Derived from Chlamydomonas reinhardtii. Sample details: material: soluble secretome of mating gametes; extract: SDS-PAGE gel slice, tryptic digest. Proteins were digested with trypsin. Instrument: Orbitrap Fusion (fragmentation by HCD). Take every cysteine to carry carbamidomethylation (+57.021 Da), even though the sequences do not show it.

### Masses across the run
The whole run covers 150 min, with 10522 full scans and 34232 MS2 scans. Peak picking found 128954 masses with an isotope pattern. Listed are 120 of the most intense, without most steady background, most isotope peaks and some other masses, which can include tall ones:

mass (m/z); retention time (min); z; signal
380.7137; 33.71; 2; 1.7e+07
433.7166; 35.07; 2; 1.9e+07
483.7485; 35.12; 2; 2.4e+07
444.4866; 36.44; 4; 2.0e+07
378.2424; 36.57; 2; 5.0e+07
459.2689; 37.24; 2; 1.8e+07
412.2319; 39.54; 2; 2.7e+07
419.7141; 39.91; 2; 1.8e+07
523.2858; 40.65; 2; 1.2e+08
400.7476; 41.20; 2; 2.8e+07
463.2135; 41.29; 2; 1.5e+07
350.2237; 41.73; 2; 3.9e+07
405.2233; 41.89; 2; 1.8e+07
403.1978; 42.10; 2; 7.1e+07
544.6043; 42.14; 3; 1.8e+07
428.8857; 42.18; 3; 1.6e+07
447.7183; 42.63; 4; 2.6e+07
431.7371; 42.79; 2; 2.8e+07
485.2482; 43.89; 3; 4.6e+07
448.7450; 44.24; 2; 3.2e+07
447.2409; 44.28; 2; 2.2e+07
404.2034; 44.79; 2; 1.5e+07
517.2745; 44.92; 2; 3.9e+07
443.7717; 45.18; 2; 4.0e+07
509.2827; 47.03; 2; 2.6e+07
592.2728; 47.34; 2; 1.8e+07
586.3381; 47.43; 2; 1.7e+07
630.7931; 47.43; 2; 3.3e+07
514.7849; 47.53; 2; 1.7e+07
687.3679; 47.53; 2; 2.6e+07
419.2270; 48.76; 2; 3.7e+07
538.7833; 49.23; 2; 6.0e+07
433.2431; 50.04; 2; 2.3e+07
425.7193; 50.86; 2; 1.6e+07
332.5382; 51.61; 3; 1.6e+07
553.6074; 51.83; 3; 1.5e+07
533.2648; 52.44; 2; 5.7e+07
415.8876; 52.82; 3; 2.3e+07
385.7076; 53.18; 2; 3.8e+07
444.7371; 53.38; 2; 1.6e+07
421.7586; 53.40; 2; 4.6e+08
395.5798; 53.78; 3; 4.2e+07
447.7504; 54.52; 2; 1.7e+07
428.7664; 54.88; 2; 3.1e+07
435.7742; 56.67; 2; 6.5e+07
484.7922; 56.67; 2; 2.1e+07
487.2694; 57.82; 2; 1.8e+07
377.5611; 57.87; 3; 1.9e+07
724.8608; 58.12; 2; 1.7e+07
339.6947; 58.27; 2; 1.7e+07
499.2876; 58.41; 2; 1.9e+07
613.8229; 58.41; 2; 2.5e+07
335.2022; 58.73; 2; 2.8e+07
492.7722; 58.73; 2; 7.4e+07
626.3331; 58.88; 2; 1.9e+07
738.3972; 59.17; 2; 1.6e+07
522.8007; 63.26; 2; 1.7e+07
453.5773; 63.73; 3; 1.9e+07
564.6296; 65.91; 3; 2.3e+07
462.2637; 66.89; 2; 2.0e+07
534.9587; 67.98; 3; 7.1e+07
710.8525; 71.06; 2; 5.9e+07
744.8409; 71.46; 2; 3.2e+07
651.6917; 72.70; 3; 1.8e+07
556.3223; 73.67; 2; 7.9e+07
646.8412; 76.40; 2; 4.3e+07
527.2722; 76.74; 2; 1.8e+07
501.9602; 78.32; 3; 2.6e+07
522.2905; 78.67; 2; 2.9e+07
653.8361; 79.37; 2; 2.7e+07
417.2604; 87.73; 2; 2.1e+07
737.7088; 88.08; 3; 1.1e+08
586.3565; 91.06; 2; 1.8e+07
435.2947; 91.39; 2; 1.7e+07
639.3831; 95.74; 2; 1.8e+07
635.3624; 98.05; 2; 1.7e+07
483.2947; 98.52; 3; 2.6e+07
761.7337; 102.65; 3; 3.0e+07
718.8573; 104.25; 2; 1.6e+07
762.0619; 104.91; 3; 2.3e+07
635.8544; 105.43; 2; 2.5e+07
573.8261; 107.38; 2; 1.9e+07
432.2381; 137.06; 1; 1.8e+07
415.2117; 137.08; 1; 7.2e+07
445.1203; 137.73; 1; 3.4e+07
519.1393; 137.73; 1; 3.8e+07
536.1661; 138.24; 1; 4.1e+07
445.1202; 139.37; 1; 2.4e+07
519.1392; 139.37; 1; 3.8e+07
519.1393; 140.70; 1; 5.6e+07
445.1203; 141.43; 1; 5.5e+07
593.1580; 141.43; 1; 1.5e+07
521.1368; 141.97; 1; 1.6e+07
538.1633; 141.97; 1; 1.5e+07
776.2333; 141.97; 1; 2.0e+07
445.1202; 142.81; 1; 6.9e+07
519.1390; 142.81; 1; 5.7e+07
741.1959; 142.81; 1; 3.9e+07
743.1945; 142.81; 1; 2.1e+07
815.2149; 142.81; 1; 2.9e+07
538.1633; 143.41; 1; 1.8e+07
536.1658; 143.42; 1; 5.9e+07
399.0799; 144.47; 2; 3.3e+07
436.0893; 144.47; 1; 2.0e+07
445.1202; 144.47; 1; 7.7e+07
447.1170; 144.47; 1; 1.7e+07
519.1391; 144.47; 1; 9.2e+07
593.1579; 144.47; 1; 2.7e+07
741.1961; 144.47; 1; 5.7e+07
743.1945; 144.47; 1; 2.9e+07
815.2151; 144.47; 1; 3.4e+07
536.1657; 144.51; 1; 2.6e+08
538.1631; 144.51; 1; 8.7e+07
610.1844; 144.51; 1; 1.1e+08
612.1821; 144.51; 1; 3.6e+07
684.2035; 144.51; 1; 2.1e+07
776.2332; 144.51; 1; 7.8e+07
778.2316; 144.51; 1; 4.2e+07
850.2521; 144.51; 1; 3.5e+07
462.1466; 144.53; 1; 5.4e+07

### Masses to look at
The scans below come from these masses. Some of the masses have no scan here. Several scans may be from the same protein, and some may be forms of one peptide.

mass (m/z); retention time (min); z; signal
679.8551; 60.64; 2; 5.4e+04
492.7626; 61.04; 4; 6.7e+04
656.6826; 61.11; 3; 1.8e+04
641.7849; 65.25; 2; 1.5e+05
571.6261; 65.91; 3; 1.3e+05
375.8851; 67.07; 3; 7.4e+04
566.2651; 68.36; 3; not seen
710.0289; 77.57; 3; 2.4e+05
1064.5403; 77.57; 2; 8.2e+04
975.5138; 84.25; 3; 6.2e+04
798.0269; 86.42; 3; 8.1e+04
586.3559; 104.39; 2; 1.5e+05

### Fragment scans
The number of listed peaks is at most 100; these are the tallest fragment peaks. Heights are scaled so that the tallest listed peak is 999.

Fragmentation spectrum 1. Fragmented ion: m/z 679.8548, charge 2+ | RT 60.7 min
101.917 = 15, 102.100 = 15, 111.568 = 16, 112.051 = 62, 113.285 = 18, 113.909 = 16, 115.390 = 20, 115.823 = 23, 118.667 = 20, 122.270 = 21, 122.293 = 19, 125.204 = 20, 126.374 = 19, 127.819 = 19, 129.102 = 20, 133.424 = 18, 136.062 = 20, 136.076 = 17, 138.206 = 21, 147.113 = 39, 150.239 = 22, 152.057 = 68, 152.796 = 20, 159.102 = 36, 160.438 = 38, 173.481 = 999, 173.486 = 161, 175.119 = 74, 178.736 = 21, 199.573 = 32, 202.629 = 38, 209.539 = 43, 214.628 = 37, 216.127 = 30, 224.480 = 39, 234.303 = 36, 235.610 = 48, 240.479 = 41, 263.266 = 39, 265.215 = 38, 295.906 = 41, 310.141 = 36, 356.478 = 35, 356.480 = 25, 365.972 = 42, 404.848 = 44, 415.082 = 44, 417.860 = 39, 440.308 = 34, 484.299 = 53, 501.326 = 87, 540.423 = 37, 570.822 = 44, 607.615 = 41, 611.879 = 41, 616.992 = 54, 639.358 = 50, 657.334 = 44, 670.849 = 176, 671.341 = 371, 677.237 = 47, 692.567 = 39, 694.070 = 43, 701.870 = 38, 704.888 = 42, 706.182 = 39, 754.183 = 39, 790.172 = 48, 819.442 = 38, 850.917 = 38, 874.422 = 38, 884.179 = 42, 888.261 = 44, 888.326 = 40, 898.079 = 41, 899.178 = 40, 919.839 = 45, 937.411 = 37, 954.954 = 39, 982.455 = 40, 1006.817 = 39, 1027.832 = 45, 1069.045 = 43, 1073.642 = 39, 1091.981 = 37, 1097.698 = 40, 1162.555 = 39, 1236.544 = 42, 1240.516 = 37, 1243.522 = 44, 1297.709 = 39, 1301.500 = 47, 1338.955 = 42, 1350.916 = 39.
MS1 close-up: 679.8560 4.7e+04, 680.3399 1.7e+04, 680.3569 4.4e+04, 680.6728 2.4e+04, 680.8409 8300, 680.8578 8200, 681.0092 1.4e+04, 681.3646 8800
Candidate sequences: unknown

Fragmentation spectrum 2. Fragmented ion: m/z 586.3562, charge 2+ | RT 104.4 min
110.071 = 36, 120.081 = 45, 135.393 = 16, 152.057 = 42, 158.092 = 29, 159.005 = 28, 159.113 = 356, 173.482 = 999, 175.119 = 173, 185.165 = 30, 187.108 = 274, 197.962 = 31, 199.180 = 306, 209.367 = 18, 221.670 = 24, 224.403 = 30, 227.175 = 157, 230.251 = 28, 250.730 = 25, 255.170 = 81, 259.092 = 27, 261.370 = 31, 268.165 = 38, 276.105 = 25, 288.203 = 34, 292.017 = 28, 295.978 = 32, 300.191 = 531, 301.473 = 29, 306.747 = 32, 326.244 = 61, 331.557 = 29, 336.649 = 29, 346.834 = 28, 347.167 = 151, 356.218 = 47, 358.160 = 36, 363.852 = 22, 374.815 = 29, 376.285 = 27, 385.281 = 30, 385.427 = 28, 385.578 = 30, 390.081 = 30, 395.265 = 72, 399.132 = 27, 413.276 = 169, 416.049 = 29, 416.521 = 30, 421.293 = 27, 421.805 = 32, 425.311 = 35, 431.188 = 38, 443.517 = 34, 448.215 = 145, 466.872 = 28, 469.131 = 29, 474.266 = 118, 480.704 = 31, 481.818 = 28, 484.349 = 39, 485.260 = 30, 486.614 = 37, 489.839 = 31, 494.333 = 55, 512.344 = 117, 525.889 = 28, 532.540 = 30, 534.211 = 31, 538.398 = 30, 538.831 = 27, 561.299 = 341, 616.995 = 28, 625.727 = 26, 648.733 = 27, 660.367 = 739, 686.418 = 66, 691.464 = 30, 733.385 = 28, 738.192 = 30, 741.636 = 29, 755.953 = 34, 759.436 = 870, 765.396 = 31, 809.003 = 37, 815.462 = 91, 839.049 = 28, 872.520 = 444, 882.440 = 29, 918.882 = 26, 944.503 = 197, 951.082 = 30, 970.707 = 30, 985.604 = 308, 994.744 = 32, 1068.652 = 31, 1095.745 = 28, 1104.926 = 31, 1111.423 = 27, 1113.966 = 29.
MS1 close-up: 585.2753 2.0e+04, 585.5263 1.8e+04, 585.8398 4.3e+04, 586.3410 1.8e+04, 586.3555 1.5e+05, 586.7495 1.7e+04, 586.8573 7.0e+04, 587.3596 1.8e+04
Candidate sequences: {"SVLLVVLTGDR": "very high"}
From: ATP synthase gamma chain, chloroplastic (ATPC, P12113)
Marked peaks: 175.119 is y1 +R; 347.167 is y3 +GD; 448.215 is y4 +T; 561.299 is y5 +L; 660.367 is y6 +V; 759.436 is y7 +V; 872.520 is y8 +L; 985.604 is y9 +L; 187.108 is b2 +SV; 300.191 is b3 +L; 413.276 is b4 +L; 512.344 is b5 +V; 158.092 is y1-NH3; 431.188 is y4-NH3; 395.265 is b4-H2O; 494.333 is b5-H2O; 159.113 is a2; 385.281 is a4; 484.349 is a5; 326.244 is internal VLL; 425.311 is internal VLLV
Likely co-fragmented peptide: LLEEVLGELR, 2+, precursor 585.84. Ions: 227.175 is b2; 288.203 is y2; 356.218 is b3; 474.266 is y4; 485.260 is b4; 686.418 is y6; 815.462 is y7; 944.503 is y8

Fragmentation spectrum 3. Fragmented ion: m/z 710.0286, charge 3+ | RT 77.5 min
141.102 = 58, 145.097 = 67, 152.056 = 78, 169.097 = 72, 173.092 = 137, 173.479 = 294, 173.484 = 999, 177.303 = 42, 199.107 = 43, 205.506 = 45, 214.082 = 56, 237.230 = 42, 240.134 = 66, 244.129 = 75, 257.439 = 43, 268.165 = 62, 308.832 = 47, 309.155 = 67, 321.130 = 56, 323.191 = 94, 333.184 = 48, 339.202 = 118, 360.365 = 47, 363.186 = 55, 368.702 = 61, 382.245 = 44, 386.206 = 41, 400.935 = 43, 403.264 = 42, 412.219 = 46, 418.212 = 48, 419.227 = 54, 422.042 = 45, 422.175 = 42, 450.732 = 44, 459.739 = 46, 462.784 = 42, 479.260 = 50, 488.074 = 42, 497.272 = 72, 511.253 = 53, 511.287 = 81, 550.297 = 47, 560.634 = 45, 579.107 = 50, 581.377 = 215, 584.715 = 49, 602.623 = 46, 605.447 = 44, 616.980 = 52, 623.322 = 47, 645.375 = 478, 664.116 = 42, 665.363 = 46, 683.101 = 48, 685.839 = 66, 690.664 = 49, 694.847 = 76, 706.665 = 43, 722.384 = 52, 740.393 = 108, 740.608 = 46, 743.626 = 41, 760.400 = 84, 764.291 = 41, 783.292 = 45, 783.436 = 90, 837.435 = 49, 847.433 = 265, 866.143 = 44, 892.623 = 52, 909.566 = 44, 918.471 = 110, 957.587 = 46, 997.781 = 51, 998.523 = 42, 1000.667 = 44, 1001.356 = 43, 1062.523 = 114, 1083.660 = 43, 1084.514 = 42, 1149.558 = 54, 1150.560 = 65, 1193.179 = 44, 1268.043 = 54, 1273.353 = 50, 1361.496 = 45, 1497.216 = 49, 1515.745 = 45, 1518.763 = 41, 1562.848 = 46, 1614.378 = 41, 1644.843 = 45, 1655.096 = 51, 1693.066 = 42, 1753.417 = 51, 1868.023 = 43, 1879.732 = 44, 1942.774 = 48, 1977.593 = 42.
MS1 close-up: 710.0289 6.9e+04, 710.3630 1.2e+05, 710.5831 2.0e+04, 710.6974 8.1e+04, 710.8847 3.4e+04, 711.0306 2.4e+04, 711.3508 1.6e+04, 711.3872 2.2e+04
Candidate sequences: {"TAAPAVASAPAASGSASDPLM[Oxidation]LR": "very high"}
From: Uroporphyrinogen decarboxylase (CHLRE_11g467700v5, A8JC21)
Marked peaks: 645.375 is y5; 323.191 is y5²⁺; 760.400 is y6 +D; 847.433 is y7 +S; 918.471 is y8 +A; 459.739 is y8²⁺; 1062.523 is y10 +GS; 1149.558 is y11 +S; 694.847 is y14²⁺ +PAA; 173.092 is b2 +TA; 244.129 is b3 +A; 412.219 is b5 +PA; 511.287 is b6 +V; 740.393 is b9 +ASA; 418.212 is y3-NH3; 581.377 is y5-CH4SO; 783.436 is y7-CH4SO; 450.732 is y8-H2O²⁺; 998.523 is y10-CH4SO; 685.839 is y14-H2O²⁺; 722.384 is b9-H2O; 145.097 is a2; 240.134 is internal AAP; 268.165 is internal PAV; 339.202 is internal APAV; 497.272 is internal PAVASA; 1150.560 is y11 iso1

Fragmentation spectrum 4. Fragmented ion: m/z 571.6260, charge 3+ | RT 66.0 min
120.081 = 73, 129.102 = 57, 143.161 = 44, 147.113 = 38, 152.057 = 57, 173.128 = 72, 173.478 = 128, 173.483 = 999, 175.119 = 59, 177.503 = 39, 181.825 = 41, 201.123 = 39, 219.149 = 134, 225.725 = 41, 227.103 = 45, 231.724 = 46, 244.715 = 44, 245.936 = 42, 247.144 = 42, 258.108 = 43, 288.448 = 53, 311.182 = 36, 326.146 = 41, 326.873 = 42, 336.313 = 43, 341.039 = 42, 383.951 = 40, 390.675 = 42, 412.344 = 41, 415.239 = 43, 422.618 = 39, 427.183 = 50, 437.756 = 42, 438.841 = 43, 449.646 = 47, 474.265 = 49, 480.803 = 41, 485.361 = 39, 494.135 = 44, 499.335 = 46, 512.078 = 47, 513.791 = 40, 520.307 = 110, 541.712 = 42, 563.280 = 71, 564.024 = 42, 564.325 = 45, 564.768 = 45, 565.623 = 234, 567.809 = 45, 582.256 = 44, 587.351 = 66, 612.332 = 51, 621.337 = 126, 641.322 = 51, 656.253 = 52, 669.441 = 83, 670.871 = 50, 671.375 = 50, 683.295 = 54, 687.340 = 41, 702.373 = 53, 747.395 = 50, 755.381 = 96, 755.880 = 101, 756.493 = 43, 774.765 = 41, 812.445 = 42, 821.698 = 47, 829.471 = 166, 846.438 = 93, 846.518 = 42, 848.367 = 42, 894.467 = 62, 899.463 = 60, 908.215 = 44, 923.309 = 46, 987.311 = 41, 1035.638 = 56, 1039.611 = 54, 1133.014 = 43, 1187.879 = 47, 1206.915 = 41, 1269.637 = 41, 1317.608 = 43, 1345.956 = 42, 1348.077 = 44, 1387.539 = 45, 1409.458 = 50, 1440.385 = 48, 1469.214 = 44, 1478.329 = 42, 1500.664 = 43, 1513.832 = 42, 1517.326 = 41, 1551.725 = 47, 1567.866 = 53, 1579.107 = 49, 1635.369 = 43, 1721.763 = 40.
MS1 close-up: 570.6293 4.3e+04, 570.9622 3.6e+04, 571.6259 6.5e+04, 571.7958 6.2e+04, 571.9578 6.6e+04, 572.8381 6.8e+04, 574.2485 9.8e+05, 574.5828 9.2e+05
Candidate sequences: {"QEDVDSPLCAVRPVK": "very high"}
From: ATP synthase gamma chain, chloroplastic (ATPC, P12113)
Marked peaks: 147.113 is y1 +K; 499.335 is y4 +RPV; 669.441 is y6 +AV; 829.471 is y7 +C; 415.239 is y7²⁺; 1039.611 is y9 +PL; 520.307 is y9²⁺; 621.337 is y11²⁺ +DS; 670.871 is y12²⁺ +V; 258.108 is b2 +QE; 129.102 is y1-H2O; 812.445 is y7-NH3; 612.332 is y11-H2O²⁺; 656.253 is b6-H2O; 565.623 is prec-H2O³⁺; 671.375 is y12²⁺ iso1

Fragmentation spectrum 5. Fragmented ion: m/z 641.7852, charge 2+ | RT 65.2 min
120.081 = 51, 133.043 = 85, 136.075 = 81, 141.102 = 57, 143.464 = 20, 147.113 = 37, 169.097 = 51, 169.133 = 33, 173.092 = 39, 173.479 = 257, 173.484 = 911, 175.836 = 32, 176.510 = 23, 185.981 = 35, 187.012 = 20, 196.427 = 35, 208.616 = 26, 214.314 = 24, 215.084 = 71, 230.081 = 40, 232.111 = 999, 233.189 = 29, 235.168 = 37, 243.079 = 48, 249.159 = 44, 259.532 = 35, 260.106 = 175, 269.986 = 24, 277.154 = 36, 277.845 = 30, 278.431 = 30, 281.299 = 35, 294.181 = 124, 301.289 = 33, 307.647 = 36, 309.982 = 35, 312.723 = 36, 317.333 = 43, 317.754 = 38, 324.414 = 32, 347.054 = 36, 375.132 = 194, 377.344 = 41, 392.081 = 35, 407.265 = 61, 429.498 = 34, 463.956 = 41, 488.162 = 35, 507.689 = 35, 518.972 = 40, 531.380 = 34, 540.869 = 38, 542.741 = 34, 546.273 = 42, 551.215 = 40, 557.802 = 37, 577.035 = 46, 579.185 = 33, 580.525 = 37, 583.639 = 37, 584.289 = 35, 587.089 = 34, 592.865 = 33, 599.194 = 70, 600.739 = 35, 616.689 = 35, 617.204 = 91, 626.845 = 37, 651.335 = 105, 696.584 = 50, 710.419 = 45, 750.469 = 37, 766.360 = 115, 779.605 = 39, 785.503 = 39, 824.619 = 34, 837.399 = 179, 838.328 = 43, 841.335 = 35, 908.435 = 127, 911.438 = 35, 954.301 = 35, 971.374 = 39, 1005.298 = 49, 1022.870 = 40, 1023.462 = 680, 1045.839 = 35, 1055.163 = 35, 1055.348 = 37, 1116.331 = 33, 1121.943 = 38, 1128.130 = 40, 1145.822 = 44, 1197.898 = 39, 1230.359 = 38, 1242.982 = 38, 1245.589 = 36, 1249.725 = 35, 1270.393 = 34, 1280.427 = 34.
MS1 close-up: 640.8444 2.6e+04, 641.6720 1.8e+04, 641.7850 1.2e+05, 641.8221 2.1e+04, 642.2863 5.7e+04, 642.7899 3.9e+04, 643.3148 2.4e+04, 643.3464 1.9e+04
Candidate sequences: {"CVDAADDEIFK": "very high"}
From: ATP synthase gamma chain, chloroplastic (ATPC, P12113)
Marked peaks: 147.113 is y1 +K; 294.181 is y2 +F; 407.265 is y3 +I; 651.335 is y5 +DE; 766.360 is y6 +D; 837.399 is y7 +A; 908.435 is y8 +A; 1023.462 is y9 +D; 260.106 is b2 +CV; 375.132 is b3 +D; 277.154 is y2-NH3; 971.374 is b9-H2O; 133.043 is a1; 232.111 is a2; 120.081 is imm. F

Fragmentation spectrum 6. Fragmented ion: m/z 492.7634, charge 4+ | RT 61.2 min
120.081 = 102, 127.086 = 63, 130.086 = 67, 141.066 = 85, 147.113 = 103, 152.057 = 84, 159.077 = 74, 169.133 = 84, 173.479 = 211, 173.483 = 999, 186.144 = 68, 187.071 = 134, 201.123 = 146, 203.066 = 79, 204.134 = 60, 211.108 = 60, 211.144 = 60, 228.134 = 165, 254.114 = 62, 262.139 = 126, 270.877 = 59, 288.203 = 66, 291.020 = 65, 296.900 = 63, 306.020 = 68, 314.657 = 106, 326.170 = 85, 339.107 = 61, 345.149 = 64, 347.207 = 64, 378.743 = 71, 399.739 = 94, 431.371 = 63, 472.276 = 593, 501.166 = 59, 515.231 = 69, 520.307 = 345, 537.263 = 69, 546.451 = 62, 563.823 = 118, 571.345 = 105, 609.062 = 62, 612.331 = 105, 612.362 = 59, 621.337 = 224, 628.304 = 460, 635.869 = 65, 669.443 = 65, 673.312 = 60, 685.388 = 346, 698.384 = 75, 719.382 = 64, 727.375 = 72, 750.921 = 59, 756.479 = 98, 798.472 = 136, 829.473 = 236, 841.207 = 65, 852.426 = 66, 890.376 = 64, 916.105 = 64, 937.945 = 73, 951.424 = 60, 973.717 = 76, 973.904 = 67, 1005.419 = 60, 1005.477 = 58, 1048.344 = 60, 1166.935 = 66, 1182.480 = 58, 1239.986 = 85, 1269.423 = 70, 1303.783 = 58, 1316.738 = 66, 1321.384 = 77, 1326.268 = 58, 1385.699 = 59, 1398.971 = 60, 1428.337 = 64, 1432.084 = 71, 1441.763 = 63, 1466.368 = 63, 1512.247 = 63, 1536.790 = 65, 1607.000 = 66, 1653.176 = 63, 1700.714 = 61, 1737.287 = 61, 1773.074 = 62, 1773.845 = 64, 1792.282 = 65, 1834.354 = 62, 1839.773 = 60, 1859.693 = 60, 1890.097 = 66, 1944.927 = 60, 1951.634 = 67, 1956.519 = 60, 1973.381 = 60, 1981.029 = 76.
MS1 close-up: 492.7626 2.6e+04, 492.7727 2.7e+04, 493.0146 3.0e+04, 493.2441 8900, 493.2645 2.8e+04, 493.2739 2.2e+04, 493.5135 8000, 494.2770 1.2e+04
Relative to scan 4, this peptide measures about 255.17 Da heavier. Recurring here: scan 4's y1, y6, y7, y9²⁺ and y11²⁺.
Candidate sequences: {"VRQEDVDSPLCAVRPVK": "high"}
From: ATP synthase gamma chain, chloroplastic (ATPC, P12113)
Marked peaks: 147.113 is y1 +K; 669.443 is y6; 829.473 is y7 +C; 520.307 is y9²⁺ +PL; 347.207 is y9³⁺; 563.823 is y10²⁺ +S; 621.337 is y11²⁺ +D; 628.304 is b5; 314.657 is b5²⁺; 727.375 is b6 +V; 130.086 is y1-NH3; 612.331 is y11-H2O²⁺; 719.382 is y13-H2O²⁺; 120.081 is b2-NH3²⁺
Likely co-fragmented peptide: ADLNVPLDK, 2+, precursor 492.77. Ions: 187.071 is b2; 262.139 is y2; 472.276 is y4; 571.345 is y5; 685.388 is y6; 798.472 is y7

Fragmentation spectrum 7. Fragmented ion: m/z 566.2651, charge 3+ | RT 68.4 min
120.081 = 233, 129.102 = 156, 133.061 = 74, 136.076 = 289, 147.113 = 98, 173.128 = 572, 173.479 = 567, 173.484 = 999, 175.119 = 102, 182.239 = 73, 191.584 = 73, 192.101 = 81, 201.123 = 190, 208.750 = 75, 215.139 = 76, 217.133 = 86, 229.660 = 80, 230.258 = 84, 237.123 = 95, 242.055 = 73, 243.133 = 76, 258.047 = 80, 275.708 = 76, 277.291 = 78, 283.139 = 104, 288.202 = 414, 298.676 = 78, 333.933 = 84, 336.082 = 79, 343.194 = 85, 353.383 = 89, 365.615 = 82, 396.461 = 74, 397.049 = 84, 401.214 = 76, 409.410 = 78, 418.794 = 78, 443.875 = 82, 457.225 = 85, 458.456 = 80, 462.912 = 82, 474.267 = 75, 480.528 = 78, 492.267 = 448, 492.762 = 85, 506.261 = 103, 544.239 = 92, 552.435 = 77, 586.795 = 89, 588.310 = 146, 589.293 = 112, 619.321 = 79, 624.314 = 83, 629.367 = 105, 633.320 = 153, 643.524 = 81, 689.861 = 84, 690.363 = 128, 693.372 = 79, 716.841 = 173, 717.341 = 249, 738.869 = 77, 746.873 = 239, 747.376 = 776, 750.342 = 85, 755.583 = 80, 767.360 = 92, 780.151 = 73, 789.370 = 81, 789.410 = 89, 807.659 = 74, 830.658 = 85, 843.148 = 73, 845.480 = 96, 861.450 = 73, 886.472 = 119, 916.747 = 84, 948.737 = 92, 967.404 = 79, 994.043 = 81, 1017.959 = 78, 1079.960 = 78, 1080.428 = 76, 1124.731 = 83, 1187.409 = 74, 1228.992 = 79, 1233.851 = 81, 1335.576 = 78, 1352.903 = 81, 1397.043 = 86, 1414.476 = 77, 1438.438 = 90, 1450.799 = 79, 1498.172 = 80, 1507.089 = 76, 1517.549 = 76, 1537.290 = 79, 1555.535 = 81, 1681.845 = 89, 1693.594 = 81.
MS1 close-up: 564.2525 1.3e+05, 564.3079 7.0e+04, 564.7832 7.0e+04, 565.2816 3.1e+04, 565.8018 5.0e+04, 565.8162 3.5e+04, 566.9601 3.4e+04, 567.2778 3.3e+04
Candidate sequences: {"YTYDVHESVEELGR": "low"}
From: Hflx-type G domain-containing protein (CHLRE_16g665650v5, A0A2K3CTV7), if the peptide is right
Marked peaks: 175.119 is y1 +R; 474.267 is y4 +ELG; 789.410 is y7 +SVE; 716.841 is y12²⁺; 767.360 is y13²⁺ +T; 237.123 is a2; 136.076 is imm. Y; 717.341 is y12²⁺ iso1

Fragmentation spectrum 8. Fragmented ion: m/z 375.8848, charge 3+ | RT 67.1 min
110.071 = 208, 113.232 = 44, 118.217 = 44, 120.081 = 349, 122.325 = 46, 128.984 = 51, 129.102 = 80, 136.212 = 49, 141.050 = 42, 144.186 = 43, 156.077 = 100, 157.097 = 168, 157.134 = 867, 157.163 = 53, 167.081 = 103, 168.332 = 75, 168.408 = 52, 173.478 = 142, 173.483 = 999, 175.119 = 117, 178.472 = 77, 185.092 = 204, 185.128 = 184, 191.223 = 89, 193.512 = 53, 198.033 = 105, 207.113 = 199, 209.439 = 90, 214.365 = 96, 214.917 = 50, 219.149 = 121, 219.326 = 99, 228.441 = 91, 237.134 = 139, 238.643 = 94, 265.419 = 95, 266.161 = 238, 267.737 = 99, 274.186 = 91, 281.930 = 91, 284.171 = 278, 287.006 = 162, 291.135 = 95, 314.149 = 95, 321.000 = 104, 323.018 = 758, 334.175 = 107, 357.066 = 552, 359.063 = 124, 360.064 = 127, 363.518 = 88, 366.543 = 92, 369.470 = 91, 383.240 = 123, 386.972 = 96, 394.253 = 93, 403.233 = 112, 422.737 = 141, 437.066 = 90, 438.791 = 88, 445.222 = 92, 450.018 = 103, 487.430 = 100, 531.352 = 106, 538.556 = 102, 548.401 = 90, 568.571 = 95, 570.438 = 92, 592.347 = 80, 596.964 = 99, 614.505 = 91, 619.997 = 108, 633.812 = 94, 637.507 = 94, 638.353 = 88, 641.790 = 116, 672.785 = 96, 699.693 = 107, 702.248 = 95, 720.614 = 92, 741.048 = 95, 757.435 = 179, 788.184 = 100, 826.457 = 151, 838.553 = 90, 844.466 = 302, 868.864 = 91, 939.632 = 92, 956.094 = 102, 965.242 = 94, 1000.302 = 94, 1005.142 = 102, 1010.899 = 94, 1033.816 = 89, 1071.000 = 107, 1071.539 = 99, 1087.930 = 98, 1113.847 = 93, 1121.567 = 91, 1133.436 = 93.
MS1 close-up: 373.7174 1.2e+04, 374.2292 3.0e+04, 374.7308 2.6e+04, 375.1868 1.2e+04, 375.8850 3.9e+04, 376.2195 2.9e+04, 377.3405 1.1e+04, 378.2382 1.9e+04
Candidate sequences: {"ALPSFVQVHK": "moderate"}
From: Stage V sporulation protein S (CHLRE_06g258850v5, A8HXS7), if the peptide is right
Marked peaks: 284.171 is y2 +HK; 383.240 is y3 +V; 757.435 is y6 +FVQ; 844.466 is y7 +S; 422.737 is y7²⁺; 185.128 is b2 +AL; 129.102 is y1-H2O; 266.161 is y2-H2O; 826.457 is y7-H2O; 157.134 is a2; 334.175 is internal SFV; 110.071 is imm. H; 120.081 is imm. F

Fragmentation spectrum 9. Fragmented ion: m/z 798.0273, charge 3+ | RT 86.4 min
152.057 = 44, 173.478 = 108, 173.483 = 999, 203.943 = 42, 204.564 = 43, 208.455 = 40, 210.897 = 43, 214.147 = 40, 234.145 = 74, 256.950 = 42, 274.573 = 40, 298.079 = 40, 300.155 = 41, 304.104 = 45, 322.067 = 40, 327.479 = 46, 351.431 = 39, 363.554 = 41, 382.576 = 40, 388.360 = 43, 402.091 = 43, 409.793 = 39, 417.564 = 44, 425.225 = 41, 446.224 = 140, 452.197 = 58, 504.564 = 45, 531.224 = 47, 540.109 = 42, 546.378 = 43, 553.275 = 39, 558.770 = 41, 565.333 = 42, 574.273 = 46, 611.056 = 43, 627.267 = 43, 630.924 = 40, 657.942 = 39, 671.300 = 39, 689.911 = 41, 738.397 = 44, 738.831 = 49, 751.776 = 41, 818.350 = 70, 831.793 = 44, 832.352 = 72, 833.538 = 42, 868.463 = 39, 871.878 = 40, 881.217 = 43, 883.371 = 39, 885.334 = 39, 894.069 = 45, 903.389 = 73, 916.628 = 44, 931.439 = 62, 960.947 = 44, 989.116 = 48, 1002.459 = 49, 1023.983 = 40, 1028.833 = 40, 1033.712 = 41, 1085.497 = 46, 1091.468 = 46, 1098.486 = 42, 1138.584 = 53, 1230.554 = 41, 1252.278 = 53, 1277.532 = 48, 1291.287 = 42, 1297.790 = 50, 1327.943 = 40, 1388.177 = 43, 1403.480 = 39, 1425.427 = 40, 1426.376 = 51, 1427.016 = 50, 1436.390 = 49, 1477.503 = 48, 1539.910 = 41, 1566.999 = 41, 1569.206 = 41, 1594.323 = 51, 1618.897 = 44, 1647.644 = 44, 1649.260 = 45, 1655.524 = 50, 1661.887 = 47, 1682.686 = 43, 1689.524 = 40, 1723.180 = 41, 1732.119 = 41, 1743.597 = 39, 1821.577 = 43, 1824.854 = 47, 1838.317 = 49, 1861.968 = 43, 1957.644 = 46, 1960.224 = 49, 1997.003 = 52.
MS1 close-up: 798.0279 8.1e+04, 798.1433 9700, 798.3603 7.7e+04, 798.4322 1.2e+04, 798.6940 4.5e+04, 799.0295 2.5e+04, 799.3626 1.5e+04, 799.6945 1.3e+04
Candidate sequences: no peptide assigned

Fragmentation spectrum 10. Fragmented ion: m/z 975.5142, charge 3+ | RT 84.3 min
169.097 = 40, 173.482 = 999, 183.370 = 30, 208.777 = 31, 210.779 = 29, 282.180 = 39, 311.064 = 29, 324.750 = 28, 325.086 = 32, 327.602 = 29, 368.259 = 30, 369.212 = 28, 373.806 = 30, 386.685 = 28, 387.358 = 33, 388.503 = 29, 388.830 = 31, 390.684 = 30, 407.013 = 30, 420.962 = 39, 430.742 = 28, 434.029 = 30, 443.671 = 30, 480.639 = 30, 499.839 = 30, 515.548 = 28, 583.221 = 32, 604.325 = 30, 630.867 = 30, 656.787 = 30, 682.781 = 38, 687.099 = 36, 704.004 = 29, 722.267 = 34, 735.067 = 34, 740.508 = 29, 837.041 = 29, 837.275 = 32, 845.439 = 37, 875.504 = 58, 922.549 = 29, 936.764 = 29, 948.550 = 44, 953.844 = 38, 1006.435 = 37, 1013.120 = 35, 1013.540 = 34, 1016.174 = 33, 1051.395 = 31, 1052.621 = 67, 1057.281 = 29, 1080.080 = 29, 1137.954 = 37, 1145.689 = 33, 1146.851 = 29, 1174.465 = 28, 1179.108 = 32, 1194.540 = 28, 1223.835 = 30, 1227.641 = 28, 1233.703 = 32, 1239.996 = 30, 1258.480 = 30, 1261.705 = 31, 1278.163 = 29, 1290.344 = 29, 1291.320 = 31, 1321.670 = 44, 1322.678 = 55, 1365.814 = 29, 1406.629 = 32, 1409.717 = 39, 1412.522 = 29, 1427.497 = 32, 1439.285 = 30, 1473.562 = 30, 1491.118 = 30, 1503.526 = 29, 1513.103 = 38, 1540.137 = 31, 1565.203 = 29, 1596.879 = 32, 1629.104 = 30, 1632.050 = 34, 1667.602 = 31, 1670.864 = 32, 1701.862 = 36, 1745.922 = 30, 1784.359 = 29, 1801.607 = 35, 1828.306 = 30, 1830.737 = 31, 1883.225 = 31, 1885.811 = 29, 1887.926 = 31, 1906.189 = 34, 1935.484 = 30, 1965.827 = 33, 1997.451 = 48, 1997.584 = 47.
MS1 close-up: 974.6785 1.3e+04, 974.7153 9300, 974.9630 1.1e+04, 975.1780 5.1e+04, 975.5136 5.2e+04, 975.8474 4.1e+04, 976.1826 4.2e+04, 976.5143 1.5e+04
Candidate sequences: {"APISTVDDVEM[Oxidation]PIGSQSKPQVVAGALAAR picked at isotope +1": "moderate"}
From: Stage V sporulation protein S (CHLRE_06g258850v5, A8HXS7), if the peptide is right
Marked peaks: 1052.621 is y11; 875.504 is y18²⁺; 1013.540 is y20²⁺ +EM[Oxidation]; 1227.641 is y24²⁺; 1278.163 is y25²⁺ +T; 1321.670 is y26²⁺ +S; 169.097 is b2 +AP; 282.180 is b3 +I; 369.212 is b4 +S; 953.844 is prec-CH4SO³⁺

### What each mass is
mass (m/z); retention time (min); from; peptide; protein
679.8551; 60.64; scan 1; unlabelled; -
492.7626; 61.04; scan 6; VRQEDVDSPLCAVRPVK; ATPC
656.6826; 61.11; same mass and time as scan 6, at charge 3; VRQEDVDSPLCAVRPVK; ATPC
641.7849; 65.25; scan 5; CVDAADDEIFK; ATPC
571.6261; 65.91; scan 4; QEDVDSPLCAVRPVK; ATPC
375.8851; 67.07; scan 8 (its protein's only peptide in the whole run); ALPSFVQVHK (uncertain); Stage V sporulation protein S (A8HXS7), if the peptide is right (rests on one peptide)
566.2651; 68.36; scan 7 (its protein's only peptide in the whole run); YTYDVHESVEELGR (uncertain); Hflx-type G domain-containing protein (A0A2K3CTV7), if the peptide is right (rests on one peptide)
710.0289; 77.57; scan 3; TAAPAVASAPAASGSASDPLM[Oxidation]LR; Uroporphyrinogen decarboxylase (A8JC21)
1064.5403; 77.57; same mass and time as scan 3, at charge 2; TAAPAVASAPAASGSASDPLM[Oxidation]LR; Uroporphyrinogen decarboxylase (A8JC21)
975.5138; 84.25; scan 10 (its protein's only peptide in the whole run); APISTVDDVEM[Oxidation]PIGSQSKPQVVAGALAAR picked at isotope +1 (uncertain); Stage V sporulation protein S (A8HXS7), if the peptide is right (rests on one peptide)
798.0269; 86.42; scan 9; unlabelled; -
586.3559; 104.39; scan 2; SVLLVVLTGDR; ATPC

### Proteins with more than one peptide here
- Scans 2, 4, 5 and 6: 4 peptides of ATP synthase gamma chain, chloroplastic (ATPC, P12113). These scans cover residues 93-120 and 239-249 of its 358 residues.